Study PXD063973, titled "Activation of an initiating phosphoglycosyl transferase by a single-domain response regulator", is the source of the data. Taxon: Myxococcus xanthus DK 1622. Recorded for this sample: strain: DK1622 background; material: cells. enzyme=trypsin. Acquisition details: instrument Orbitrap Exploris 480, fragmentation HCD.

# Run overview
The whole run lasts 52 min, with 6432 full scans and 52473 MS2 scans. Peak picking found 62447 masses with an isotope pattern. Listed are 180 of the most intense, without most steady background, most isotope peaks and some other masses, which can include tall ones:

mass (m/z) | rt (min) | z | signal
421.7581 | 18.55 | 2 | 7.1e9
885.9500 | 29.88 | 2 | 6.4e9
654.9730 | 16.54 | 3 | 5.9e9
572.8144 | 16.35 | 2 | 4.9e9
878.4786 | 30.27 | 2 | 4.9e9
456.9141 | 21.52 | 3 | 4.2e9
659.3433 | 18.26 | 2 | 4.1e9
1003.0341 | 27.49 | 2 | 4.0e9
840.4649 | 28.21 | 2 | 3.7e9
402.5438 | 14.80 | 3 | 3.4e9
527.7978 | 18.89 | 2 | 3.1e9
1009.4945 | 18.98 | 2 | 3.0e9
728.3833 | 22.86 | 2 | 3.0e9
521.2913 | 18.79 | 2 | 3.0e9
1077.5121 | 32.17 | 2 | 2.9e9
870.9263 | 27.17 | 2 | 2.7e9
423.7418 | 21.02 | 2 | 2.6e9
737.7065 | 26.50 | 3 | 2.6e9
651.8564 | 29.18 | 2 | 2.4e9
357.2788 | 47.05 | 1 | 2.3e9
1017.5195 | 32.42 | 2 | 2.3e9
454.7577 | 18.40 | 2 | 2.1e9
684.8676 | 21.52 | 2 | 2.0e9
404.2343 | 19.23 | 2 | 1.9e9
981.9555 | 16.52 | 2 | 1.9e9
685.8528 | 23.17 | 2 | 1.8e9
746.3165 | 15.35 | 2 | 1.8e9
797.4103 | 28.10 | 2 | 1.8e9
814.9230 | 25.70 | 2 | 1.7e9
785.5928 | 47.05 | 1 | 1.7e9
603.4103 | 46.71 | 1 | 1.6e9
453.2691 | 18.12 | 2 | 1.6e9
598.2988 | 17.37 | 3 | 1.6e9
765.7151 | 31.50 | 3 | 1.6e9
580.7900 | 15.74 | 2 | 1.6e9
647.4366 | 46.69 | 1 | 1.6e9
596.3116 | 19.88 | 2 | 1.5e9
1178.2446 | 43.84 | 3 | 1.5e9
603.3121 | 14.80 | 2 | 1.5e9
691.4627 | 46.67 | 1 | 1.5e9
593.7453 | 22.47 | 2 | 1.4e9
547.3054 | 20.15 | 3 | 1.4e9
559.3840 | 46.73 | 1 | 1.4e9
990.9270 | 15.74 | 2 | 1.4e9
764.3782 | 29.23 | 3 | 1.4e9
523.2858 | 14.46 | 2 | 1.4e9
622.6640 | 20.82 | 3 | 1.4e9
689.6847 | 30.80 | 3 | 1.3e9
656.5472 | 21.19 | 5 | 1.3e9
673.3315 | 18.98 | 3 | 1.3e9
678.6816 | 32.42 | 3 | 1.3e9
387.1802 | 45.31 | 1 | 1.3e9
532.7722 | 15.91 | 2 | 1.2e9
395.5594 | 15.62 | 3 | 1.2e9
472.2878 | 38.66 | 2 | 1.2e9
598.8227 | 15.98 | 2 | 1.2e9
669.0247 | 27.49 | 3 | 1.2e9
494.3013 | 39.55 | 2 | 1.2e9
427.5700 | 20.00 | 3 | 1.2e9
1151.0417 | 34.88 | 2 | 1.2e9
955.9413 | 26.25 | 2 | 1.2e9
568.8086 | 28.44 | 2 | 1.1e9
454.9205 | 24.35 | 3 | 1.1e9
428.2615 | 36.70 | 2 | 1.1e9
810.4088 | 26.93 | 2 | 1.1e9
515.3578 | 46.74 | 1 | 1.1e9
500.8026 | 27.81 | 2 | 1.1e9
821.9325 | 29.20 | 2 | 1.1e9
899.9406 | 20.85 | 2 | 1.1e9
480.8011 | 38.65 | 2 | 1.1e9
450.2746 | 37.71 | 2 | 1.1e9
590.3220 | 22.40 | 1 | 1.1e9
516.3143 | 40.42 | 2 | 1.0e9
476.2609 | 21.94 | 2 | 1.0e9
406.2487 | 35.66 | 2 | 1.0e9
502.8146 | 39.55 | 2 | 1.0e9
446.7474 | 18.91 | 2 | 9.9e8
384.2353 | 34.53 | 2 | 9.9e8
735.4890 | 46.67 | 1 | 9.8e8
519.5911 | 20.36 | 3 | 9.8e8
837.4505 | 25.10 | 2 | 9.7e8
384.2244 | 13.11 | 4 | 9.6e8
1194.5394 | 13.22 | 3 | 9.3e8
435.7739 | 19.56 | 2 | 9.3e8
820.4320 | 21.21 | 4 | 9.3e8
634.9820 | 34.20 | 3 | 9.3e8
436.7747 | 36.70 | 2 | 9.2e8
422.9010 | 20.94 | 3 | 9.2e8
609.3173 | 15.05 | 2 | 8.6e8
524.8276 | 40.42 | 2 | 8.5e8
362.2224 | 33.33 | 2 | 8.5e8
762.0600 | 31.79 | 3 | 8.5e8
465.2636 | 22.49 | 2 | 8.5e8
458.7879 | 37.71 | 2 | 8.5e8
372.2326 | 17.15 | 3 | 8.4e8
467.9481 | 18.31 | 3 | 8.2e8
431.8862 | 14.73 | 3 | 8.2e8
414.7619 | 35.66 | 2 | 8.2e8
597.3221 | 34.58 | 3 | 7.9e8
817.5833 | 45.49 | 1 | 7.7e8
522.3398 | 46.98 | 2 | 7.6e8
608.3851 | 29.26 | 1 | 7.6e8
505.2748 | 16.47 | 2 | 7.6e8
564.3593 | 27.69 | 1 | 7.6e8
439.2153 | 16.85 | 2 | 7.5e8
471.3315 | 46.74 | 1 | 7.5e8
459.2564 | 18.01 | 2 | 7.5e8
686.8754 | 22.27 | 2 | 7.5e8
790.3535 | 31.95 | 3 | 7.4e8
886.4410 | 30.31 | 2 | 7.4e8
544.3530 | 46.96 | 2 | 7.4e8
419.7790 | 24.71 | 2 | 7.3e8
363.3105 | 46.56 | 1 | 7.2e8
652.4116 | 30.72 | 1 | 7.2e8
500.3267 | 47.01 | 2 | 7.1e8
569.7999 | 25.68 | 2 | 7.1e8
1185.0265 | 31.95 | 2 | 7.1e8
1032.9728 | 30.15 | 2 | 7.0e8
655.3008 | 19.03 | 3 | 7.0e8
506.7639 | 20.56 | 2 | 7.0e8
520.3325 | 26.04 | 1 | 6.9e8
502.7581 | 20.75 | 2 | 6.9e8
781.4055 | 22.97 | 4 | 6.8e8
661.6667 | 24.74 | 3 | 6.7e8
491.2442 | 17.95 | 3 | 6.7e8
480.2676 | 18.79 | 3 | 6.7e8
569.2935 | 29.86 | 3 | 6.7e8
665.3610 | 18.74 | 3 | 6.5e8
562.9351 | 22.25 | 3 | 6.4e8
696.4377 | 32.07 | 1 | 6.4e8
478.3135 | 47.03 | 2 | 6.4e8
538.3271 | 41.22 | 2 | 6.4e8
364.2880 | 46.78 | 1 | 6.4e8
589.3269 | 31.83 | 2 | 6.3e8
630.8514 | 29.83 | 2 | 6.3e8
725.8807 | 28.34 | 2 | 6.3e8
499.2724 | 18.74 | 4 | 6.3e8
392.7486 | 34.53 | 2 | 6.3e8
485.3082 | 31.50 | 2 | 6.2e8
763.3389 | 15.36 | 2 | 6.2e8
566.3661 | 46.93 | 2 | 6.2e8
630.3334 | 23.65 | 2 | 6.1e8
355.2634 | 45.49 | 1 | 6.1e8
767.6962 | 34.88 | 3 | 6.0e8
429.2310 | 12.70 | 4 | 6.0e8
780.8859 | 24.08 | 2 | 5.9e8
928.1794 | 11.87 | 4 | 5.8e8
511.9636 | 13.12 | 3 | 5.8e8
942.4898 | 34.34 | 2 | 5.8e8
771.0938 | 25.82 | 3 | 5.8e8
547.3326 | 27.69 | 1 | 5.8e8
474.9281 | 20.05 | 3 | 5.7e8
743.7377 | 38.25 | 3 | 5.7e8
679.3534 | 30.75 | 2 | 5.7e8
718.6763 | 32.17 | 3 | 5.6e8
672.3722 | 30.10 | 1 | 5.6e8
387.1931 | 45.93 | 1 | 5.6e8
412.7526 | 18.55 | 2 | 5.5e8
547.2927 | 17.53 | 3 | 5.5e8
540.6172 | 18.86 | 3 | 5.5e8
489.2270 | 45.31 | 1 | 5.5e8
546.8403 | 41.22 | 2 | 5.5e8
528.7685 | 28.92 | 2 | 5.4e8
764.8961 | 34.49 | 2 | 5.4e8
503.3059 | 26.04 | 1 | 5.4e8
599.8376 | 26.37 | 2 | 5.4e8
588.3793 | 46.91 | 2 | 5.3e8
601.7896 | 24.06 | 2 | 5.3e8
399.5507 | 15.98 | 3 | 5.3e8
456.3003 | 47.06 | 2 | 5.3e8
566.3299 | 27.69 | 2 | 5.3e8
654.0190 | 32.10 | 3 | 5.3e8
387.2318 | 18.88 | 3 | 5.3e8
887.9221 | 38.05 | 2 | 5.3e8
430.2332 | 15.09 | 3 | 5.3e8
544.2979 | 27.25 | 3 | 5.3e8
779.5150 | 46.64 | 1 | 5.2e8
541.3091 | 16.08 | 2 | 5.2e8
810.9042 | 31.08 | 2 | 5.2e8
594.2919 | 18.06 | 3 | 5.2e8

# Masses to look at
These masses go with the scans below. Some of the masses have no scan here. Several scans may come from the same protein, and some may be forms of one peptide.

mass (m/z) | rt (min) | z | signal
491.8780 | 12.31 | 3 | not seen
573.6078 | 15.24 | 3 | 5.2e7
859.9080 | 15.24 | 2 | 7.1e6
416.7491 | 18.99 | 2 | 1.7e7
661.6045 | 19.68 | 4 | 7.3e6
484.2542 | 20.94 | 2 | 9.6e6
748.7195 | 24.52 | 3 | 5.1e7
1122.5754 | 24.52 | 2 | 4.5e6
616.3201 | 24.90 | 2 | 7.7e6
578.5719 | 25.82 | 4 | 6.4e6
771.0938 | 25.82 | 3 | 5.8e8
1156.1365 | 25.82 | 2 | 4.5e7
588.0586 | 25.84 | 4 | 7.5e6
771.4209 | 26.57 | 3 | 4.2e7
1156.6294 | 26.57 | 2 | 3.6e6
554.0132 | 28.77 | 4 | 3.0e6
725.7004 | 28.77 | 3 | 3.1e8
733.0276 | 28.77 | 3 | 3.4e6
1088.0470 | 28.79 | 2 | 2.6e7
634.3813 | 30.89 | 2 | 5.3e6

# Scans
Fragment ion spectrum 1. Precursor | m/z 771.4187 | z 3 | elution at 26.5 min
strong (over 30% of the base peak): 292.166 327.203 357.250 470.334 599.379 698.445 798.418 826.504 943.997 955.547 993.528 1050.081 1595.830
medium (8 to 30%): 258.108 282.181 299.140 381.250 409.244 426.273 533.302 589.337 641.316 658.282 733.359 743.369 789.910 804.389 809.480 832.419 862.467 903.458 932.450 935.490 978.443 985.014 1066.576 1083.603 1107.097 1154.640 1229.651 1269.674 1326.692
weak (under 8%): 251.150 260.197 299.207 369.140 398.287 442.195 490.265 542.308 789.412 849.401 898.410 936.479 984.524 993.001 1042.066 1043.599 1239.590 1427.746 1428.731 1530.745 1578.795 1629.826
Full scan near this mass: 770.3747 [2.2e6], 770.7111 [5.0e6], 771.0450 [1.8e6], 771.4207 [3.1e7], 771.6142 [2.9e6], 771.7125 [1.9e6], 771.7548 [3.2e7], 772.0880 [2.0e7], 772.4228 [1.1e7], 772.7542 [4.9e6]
Annotation:
ion	m/z
y2	260.197
y3	357.250
y4	470.334
y5	599.379
y6	698.445
y7	826.504
y8	955.547
y9	1083.603
y9++	542.308
y10	1154.640
y11	1269.674
y12	1326.692
y13	1427.746
y15	1595.830
y15++	798.418
y16++	862.467
y17++	943.997
y18++	993.528
y19++	1050.081
y20++	1107.097
b3	327.203
b4	426.273
b5	589.337
b10	1043.599
b12	1229.651
y7-NH3	809.480
y9-NH3	1066.576
y9-H2O++	533.302
y15-NH3	1578.795
y15-H2O++	789.412
y15-NH3++	789.910
y17-NH3++	935.490
y18-H2O++	984.524
y18-NH3++	985.014
b4-NH3	409.244
a3	299.207
internal QE	258.108
internal YK	292.166
internal PATGN(+0.98)	442.195
internal NIVY	490.265
Assignment: VNIVYKPATGN(+0.98)AQEQVELPLK
Probability correct: 0.99
From: Type VI secretion system-associated protein (MXAN_4807, Q1D305)

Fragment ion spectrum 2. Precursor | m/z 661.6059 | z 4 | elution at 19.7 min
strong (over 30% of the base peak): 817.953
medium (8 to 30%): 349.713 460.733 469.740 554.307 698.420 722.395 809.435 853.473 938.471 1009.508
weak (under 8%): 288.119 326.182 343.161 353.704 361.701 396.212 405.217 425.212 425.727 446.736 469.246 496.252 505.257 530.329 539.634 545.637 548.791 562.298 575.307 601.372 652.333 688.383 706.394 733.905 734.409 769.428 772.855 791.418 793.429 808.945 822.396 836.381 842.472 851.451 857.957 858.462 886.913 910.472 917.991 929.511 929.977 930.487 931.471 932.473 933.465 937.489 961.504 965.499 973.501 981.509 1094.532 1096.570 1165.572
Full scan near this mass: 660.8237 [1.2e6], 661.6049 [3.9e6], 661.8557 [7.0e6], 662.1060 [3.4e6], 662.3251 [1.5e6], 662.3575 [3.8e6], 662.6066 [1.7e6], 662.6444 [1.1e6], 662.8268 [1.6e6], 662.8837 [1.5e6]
Annotation: none made
Assignment: unassigned
Seems to contain ions of: SAAENYLVEEAK, charge 2, m/z 662.33; its peaks: y5 575.307, y6 688.383, y7 851.451, y8 965.499, y9 1094.532, y10 1165.572

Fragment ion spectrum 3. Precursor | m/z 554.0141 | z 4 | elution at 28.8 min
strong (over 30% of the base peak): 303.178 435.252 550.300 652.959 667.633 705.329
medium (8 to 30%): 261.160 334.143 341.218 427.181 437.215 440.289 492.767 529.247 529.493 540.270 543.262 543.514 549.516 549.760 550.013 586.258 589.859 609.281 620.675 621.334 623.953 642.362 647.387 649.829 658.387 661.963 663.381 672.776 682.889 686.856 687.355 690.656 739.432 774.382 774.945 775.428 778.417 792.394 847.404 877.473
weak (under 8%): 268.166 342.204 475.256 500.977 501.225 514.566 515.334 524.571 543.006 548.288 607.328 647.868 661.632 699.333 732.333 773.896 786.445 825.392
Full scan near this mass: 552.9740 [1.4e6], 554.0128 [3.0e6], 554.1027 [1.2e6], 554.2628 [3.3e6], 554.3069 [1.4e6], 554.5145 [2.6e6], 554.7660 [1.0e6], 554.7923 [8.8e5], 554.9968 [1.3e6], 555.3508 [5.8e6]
Annotation:
ion	m/z
y2	303.178
y5	642.362
y7++	435.252
y8++	492.767
y11++	649.829
y15+++	586.258
y16+++	623.953
y17+++	667.633
y17++++	500.977
y18+++	705.329
y18++++	529.247
y9-H2O++	548.288
precursor-H2O++++	549.516
precursor-NH3++++	549.760
y17++++ isotope	501.225
y18++++ isotope	529.493
precursor-NH3++++ isotope	550.013
Assignment: VLMLGDFTGQEDARPLEQR + a calcium ion in place of two protons (+37.947 Da) (site open)
Probability correct: 0.90
From: Type VI secretion system-associated protein (MXAN_4807, Q1D305)

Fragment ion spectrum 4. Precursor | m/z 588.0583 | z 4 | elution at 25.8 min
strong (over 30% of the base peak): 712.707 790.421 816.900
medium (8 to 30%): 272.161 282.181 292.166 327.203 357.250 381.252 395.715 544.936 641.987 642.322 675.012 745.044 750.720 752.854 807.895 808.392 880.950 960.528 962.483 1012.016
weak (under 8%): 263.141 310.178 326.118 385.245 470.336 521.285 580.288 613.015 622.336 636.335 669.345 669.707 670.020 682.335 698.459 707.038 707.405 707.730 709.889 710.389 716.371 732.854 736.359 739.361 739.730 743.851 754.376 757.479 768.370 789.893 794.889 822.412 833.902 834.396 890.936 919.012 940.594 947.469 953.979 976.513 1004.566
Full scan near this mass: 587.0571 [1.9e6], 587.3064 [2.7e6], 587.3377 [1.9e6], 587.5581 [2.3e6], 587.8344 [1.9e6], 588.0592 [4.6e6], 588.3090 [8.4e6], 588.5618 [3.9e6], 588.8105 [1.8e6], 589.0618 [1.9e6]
Compared with scan 1, the neutral mass is about 36.97 Da heavier. Shared peaks include scan 1's b3, y3 and y4. Moved by the same mass, divided by the ion's charge: that scan's y15++ to 816.900, y16++ to 880.950, y17++ to 962.483, y18++ to 1012.016.
Annotation:
ion	m/z
y3	357.250
y4	470.336
y12++	682.335
y13++	732.854
y14++	768.370
y15++	816.900
y16++	880.950
y17++	962.483
y17+++	641.987
y18++	1012.016
y18+++	675.012
y19+++	712.707
y20+++	750.720
b3	327.203
y15-H2O++	807.895
y15-NH3++	808.392
b3-NH3	310.178
internal VY	263.141
internal YK	292.166
y17+++ isotope	642.322
Assignment: VNIVYKPATGNAQEQVELPLK plus a calcium ion in place of two protons (+37.947 Da), site not determined
Probability correct: 0.90
From: Type VI secretion system-associated protein (MXAN_4807, Q1D305)

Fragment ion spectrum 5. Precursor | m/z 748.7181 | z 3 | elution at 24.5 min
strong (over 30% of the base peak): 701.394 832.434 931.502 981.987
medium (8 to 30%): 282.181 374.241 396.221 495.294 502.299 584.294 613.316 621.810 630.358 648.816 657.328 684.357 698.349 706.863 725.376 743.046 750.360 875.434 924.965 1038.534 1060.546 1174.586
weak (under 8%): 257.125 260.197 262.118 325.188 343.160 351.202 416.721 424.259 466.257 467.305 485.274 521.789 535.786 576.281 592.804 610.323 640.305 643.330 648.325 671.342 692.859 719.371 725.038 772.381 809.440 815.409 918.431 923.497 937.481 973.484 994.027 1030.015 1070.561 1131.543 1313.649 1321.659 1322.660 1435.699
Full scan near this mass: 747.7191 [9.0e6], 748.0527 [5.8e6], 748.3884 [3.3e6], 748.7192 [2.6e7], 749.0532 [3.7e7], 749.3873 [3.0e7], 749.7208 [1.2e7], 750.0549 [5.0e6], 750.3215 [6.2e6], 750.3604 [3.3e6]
Annotation:
ion	m/z
y2	260.197
y3	374.241
y4	502.299
y5	630.358
y6	701.394
y6++	351.202
y7	832.434
y7++	416.721
y8	931.502
y8++	466.257
y9	1060.546
y10	1174.586
y11	1321.659
y12	1435.699
y15++	875.434
y16++	924.965
y17++	981.987
y18++	1038.534
y19+++	725.038
b3	282.181
b4	396.221
b5	495.294
b6	610.323
b9	923.497
b10	1070.561
b10++	535.786
b11++	592.804
b12	1313.649
b12++	657.328
b13++	706.863
b14++	772.381
y4-NH3	485.274
y7-NH3	815.409
y17-NH3++	973.484
y18-NH3++	1030.015
b11-NH3++	584.294
b12-H2O++	648.325
b12-NH3++	648.816
b13-NH3++	698.349
precursor-NH3+++	743.046
internal QQ	257.125
internal NF	262.118
internal PIN	325.188
internal NEV	343.160
internal PINV	424.259
y19+++ isotope	725.376
y11 isotope	1322.660
Assignment: APINVDKANFNEVMAQQNLK
Probability correct: 0.99
From: Type VI secretion system-associated protein (MXAN_4807, Q1D305)

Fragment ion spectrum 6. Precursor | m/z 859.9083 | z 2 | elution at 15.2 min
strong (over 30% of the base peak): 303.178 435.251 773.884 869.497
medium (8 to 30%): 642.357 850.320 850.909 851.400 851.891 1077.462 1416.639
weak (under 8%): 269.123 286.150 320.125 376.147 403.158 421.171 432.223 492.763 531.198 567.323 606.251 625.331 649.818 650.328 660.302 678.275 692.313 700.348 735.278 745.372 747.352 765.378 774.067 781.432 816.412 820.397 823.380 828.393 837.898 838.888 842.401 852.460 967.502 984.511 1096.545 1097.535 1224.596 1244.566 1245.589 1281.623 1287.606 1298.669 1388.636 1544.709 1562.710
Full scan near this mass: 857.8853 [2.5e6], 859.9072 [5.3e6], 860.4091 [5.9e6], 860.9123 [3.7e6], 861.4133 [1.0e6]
Against scan 3, this peptide measures about 494.23 Da lighter. The peaks in common include that scan's y2, y5, y7++, y8++ and y11++.
Annotation:
ion	m/z
y2	303.178
y3	432.223
y5	642.357
y7	869.497
y7++	435.251
y8	984.511
y8++	492.763
y11++	649.818
y12++	700.348
y13++	773.884
b3	320.125
b4	421.171
b6	606.251
b8	850.320
b10	1077.462
b12	1287.606
b13	1416.639
b14	1544.709
y2-NH3	286.150
y5-NH3	625.331
y6-NH3	781.432
y7-NH3	852.460
y8-NH3	967.502
y9-NH3	1096.545
y10-NH3	1224.596
y11-NH3	1281.623
y13-NH3++	765.378
b4-H2O	403.158
a13	1388.636
precursor-H2O++	850.909
precursor-NH3++	851.400
Assignment: GDFTGQEDARPLEQR
Probability correct: 0.99
From: Type VI secretion system-associated protein (MXAN_4807, Q1D305)

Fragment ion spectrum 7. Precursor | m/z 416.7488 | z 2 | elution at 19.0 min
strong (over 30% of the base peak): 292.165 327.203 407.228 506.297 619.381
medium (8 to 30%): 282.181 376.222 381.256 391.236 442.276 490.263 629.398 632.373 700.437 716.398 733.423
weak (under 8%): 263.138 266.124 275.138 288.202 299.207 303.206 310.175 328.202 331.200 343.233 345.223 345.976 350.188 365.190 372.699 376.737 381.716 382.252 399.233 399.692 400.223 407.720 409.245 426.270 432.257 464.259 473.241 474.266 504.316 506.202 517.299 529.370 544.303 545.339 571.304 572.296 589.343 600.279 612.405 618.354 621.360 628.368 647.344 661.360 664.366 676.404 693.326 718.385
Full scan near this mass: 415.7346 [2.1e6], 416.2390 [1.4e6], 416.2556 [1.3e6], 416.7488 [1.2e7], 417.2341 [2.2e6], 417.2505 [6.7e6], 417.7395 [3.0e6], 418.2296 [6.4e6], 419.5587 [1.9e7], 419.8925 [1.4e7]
Annotation:
ion	m/z
y3	407.228
y4	506.297
y5	619.381
y6	733.423
b3	327.203
b4	426.270
y6-NH3	716.398
b3-NH3	310.175
b4-NH3	409.245
a3	299.207
internal IVY	376.222
internal VYK	391.236
internal NIVY	490.263
internal IVYK	504.316
Assignment: VNIVYKP
Probability correct: 0.99
From: Type VI secretion system-associated protein (MXAN_4807, Q1D305)

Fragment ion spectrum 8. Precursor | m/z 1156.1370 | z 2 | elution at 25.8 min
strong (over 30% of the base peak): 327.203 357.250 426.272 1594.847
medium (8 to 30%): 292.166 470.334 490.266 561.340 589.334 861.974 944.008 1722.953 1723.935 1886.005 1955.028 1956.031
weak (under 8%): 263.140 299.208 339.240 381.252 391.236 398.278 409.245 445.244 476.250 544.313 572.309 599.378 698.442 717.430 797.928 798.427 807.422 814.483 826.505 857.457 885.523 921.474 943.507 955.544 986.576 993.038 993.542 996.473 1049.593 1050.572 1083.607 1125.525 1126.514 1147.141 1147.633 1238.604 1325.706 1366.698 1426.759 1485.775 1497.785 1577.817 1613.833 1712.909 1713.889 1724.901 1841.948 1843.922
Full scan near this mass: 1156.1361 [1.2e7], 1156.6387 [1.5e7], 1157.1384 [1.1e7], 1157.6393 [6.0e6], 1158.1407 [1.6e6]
Relative to scan 1, the neutral mass is about 0.97 Da lighter. Recurring here: scan 1's b5, y3, y4, y5, y6, y7, y8 and y9. Shifted by that mass, divided by the ion's charge: scan 1's y12 to 1325.706, y13 to 1426.759, y15 to 1594.847, y15++ to 797.928, y16++ to 861.974.
Annotation:
ion	m/z
y3	357.250
y4	470.334
y5	599.378
y6	698.442
y7	826.505
y8	955.544
y9	1083.607
y12	1325.706
y13	1426.759
y14	1497.785
y15	1594.847
y15++	797.928
y16	1722.953
y16++	861.974
y17	1886.005
y17++	943.507
y18++	993.038
y19++	1049.593
b3	327.203
b4	426.272
b5	589.334
b6	717.430
b7	814.483
b8	885.523
b9	986.576
b14	1485.775
b15	1613.833
b15++	807.422
b16	1712.909
b17	1841.948
b17++	921.474
b18	1955.028
y3-H2O	339.240
y15-NH3	1577.817
b4-NH3	409.245
b5-NH3	572.309
a3	299.208
a4	398.278
a5	561.340
precursor-H2O++	1147.141
precursor-NH3++	1147.633
internal VY	263.140
internal YK	292.166
internal VYK	391.236
internal NIVY	490.266
y15++ isotope	798.427
y17++ isotope	944.008
y18++ isotope	993.542
b18 isotope	1956.031
Assignment: VNIVYKPATGNAQEQVELPLK
Probability correct: 0.99
From: Type VI secretion system-associated protein (MXAN_4807, Q1D305)

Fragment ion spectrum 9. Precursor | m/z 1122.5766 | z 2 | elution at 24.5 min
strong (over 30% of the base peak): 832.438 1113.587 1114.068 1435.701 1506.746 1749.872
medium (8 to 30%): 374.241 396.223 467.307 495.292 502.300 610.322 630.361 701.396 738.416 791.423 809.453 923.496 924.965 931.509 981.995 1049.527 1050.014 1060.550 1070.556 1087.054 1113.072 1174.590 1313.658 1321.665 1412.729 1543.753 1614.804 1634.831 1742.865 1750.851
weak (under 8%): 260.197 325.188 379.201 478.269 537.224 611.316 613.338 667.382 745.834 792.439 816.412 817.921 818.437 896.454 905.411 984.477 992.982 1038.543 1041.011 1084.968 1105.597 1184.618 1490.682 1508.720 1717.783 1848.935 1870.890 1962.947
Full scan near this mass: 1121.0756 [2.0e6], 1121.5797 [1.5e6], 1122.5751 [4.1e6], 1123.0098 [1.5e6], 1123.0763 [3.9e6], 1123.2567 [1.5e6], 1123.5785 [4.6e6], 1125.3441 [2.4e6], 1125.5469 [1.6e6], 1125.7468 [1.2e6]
The same neutral mass as scan 5, at another charge and at about the same time. Recurring here: that scan's y8, y9, y10, y11, y12, y16++, y17++ and y18++.
Annotation:
ion	m/z
y2	260.197
y3	374.241
y4	502.300
y5	630.361
y6	701.396
y7	832.438
y8	931.509
y9	1060.550
y10	1174.590
y11	1321.665
y12	1435.701
y13	1506.746
y14	1634.831
y14++	817.921
y15	1749.872
y16	1848.935
y16++	924.965
y17	1962.947
y17++	981.995
y18++	1038.543
y19++	1087.054
b4	396.223
b5	495.292
b6	610.322
b7	738.416
b8	809.453
b9	923.496
b10	1070.556
b11	1184.618
b12	1313.658
b13	1412.729
b14	1543.753
b15	1614.804
b16	1742.865
b17	1870.890
b18++	992.982
b19++	1049.527
y5-NH3	613.338
b4-NH3	379.201
b5-NH3	478.269
b8-NH3	792.439
b18-NH3++	984.477
b19-NH3++	1041.011
precursor-H2O++	1113.587
precursor-NH3++	1114.068
internal PIN	325.188
internal PINVDK	667.382
Assignment: APINVDKANFNEVMAQQNLK
Probability correct: 0.99
From: Type VI secretion system-associated protein (MXAN_4807, Q1D305)

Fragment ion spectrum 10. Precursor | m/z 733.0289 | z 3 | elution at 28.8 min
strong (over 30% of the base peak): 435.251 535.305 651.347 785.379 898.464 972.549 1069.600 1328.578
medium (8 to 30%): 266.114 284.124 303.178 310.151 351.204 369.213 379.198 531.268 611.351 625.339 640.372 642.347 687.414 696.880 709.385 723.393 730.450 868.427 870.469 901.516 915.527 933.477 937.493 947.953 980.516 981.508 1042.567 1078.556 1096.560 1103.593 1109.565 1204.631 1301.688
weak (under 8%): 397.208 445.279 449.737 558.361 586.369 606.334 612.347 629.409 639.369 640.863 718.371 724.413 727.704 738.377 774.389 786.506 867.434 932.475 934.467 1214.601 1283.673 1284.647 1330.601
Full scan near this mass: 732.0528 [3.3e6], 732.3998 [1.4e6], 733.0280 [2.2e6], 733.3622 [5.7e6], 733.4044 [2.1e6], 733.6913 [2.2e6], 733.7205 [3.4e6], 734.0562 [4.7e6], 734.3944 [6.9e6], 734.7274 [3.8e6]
Annotation: none made
Assignment: unassigned

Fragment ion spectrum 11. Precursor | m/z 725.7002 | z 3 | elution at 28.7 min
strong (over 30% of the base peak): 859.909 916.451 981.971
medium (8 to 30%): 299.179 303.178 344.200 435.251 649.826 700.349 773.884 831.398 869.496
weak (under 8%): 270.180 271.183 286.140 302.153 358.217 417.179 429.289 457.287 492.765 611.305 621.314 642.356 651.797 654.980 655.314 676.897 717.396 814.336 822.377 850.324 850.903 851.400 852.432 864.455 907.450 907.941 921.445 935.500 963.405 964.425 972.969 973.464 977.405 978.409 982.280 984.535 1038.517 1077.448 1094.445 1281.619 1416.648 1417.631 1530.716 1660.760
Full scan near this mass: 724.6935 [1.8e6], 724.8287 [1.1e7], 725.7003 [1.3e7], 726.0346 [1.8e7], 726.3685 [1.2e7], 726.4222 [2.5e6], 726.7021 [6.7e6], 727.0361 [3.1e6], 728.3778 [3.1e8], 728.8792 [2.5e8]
Compared with scan 3, this peptide measures about 37.95 Da lighter. Recurring here: that scan's y2, y5, y7++, y8++ and y11++. Moved by the same mass, divided by the ion's charge: scan 3's y16+++ to 611.305, y17+++ to 654.980.
Annotation:
ion	m/z
y2	303.178
y5	642.356
y7	869.496
y7++	435.251
y8++	492.765
y10++	621.314
y11++	649.826
y12++	700.349
y13++	773.884
y14++	831.398
y15++	859.909
y16++	916.451
y16+++	611.305
y17++	981.971
y17+++	654.980
y18++	1038.517
b3	344.200
b4	457.287
y11-NH3	1281.619
y15-H2O++	850.903
y15-NH3++	851.400
y16-H2O++	907.450
y16-NH3++	907.941
y17-H2O++	972.969
y17-NH3++	973.464
a4	429.289
internal LGD	286.140
internal MLG	302.153
internal LML	358.217
internal MLGD	417.179
y17+++ isotope	655.314
Assignment: VLMLGDFTGQEDARPLEQR
Probability correct: 0.99
From: Type VI secretion system-associated protein (MXAN_4807, Q1D305)

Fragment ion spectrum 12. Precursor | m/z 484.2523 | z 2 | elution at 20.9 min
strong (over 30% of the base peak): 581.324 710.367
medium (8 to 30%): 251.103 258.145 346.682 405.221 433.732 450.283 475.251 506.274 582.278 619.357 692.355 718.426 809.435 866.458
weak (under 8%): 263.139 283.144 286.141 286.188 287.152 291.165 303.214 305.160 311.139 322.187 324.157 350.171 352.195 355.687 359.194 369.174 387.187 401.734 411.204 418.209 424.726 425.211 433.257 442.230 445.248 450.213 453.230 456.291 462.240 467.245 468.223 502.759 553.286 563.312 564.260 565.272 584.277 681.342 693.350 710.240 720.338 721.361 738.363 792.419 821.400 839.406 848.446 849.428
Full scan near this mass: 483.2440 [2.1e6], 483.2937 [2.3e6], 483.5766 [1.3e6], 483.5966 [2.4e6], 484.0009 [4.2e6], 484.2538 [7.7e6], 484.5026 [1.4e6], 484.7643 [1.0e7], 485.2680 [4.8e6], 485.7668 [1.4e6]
Annotation: none made
Assignment: no reliable match

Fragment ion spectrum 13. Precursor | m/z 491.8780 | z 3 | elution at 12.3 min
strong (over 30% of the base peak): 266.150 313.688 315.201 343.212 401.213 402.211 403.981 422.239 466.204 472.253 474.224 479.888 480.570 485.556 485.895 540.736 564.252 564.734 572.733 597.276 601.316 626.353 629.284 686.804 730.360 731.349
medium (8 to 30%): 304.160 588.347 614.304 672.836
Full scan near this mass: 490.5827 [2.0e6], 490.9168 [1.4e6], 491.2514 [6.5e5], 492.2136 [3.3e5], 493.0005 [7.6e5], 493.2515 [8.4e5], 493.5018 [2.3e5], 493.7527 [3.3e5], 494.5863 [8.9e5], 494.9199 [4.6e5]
Annotation: none made
Assignment: none found

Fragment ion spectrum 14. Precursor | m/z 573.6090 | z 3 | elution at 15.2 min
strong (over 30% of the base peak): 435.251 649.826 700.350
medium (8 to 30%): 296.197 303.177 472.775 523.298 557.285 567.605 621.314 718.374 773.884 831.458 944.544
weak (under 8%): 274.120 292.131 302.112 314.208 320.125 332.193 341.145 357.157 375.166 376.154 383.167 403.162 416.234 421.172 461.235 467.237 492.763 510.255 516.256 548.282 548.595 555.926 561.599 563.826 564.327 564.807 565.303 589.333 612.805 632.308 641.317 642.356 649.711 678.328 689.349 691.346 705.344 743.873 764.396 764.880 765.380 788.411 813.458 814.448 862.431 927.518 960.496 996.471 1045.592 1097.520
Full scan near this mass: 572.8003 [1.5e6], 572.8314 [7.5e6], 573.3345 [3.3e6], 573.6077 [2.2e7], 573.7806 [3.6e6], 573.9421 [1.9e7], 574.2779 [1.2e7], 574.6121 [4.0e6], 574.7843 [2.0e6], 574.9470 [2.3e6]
Same neutral mass as scan 6, at another charge and at about the same time. The peaks in common include that scan's b4, y2, y5, y7++, y8++, y11++, y12++ and y13++.
Annotation:
ion	m/z
y2	303.177
y5	642.356
y7++	435.251
y8++	492.763
y9++	557.285
y10++	621.314
y11++	649.826
y12++	700.350
y12+++	467.237
y13++	773.884
y13+++	516.256
b3	320.125
b4	421.172
y9-H2O++	548.282
y10-NH3++	612.805
y11-NH3++	641.317
y12-H2O++	691.346
y13-H2O++	764.880
b3-H2O	302.112
b4-H2O	403.162
a3	292.131
precursor-H2O+++	567.605
y13-H2O++ isotope	765.380
Assignment: GDFTGQEDARPLEQR
Probability correct: 0.99
From: Type VI secretion system-associated protein (MXAN_4807, Q1D305)

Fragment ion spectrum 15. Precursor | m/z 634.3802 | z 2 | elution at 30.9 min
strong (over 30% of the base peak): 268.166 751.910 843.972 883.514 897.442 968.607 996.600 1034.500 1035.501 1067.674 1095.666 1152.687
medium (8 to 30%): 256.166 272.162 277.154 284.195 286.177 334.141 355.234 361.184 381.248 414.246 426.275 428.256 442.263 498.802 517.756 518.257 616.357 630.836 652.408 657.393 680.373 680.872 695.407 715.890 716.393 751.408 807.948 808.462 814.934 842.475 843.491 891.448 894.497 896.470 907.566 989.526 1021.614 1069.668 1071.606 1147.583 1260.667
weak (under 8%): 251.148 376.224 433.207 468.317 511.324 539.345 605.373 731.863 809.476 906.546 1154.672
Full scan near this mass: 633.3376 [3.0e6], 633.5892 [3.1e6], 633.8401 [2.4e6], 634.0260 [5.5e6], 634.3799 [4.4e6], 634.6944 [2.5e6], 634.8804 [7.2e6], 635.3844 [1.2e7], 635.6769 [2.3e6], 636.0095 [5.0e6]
Annotation: none made
Assignment: no peptide assigned
Seems to contain ions of: ITALAAVLLHPEQEPAAR, charge 3, m/z 634.03; its peaks: b3 286.177, y4 414.246, y8 897.442, y9 1034.500, y10 1147.583, y11 1260.667

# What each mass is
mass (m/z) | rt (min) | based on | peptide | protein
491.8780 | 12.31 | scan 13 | unknown | -
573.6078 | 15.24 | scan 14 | GDFTGQEDARPLEQR | Type VI secretion system-associated protein (Q1D305)
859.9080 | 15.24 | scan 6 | GDFTGQEDARPLEQR | Type VI secretion system-associated protein (Q1D305)
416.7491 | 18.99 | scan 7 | VNIVYKP | Type VI secretion system-associated protein (Q1D305)
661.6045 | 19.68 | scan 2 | unknown | -
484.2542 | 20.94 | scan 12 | unknown | -
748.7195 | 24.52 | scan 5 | APINVDKANFNEVMAQQNLK | Type VI secretion system-associated protein (Q1D305)
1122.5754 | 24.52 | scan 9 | APINVDKANFNEVMAQQNLK | Type VI secretion system-associated protein (Q1D305)
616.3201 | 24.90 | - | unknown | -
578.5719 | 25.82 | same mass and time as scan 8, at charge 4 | VNIVYKPATGNAQEQVELPLK | Type VI secretion system-associated protein (Q1D305)
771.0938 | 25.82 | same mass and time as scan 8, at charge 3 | VNIVYKPATGNAQEQVELPLK | Type VI secretion system-associated protein (Q1D305)
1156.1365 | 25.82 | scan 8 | VNIVYKPATGNAQEQVELPLK | Type VI secretion system-associated protein (Q1D305)
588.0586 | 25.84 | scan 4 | VNIVYKPATGNAQEQVELPLK plus a calcium ion in place of two protons (+37.947 Da), site not determined | Type VI secretion system-associated protein (Q1D305)
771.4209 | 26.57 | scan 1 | VNIVYKPATGN(+0.98)AQEQVELPLK | Type VI secretion system-associated protein (Q1D305)
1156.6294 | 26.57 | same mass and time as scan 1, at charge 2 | VNIVYKPATGN(+0.98)AQEQVELPLK | Type VI secretion system-associated protein (Q1D305)
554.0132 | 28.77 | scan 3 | VLMLGDFTGQEDARPLEQR plus a calcium ion in place of two protons (+37.947 Da), site not determined | Type VI secretion system-associated protein (Q1D305)
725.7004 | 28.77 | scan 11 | VLMLGDFTGQEDARPLEQR | Type VI secretion system-associated protein (Q1D305)
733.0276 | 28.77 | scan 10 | unknown | -
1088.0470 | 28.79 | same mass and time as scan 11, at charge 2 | VLMLGDFTGQEDARPLEQR | Type VI secretion system-associated protein (Q1D305)
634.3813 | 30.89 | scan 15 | unknown | -

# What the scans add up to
- Scans 1, 3, 4, 5, 6, 7, 8, 9, 11 and 14: 5 peptides of Type VI secretion system-associated protein (MXAN_4807, Q1D305). These scans cover residues 13-72 of its 164 residues.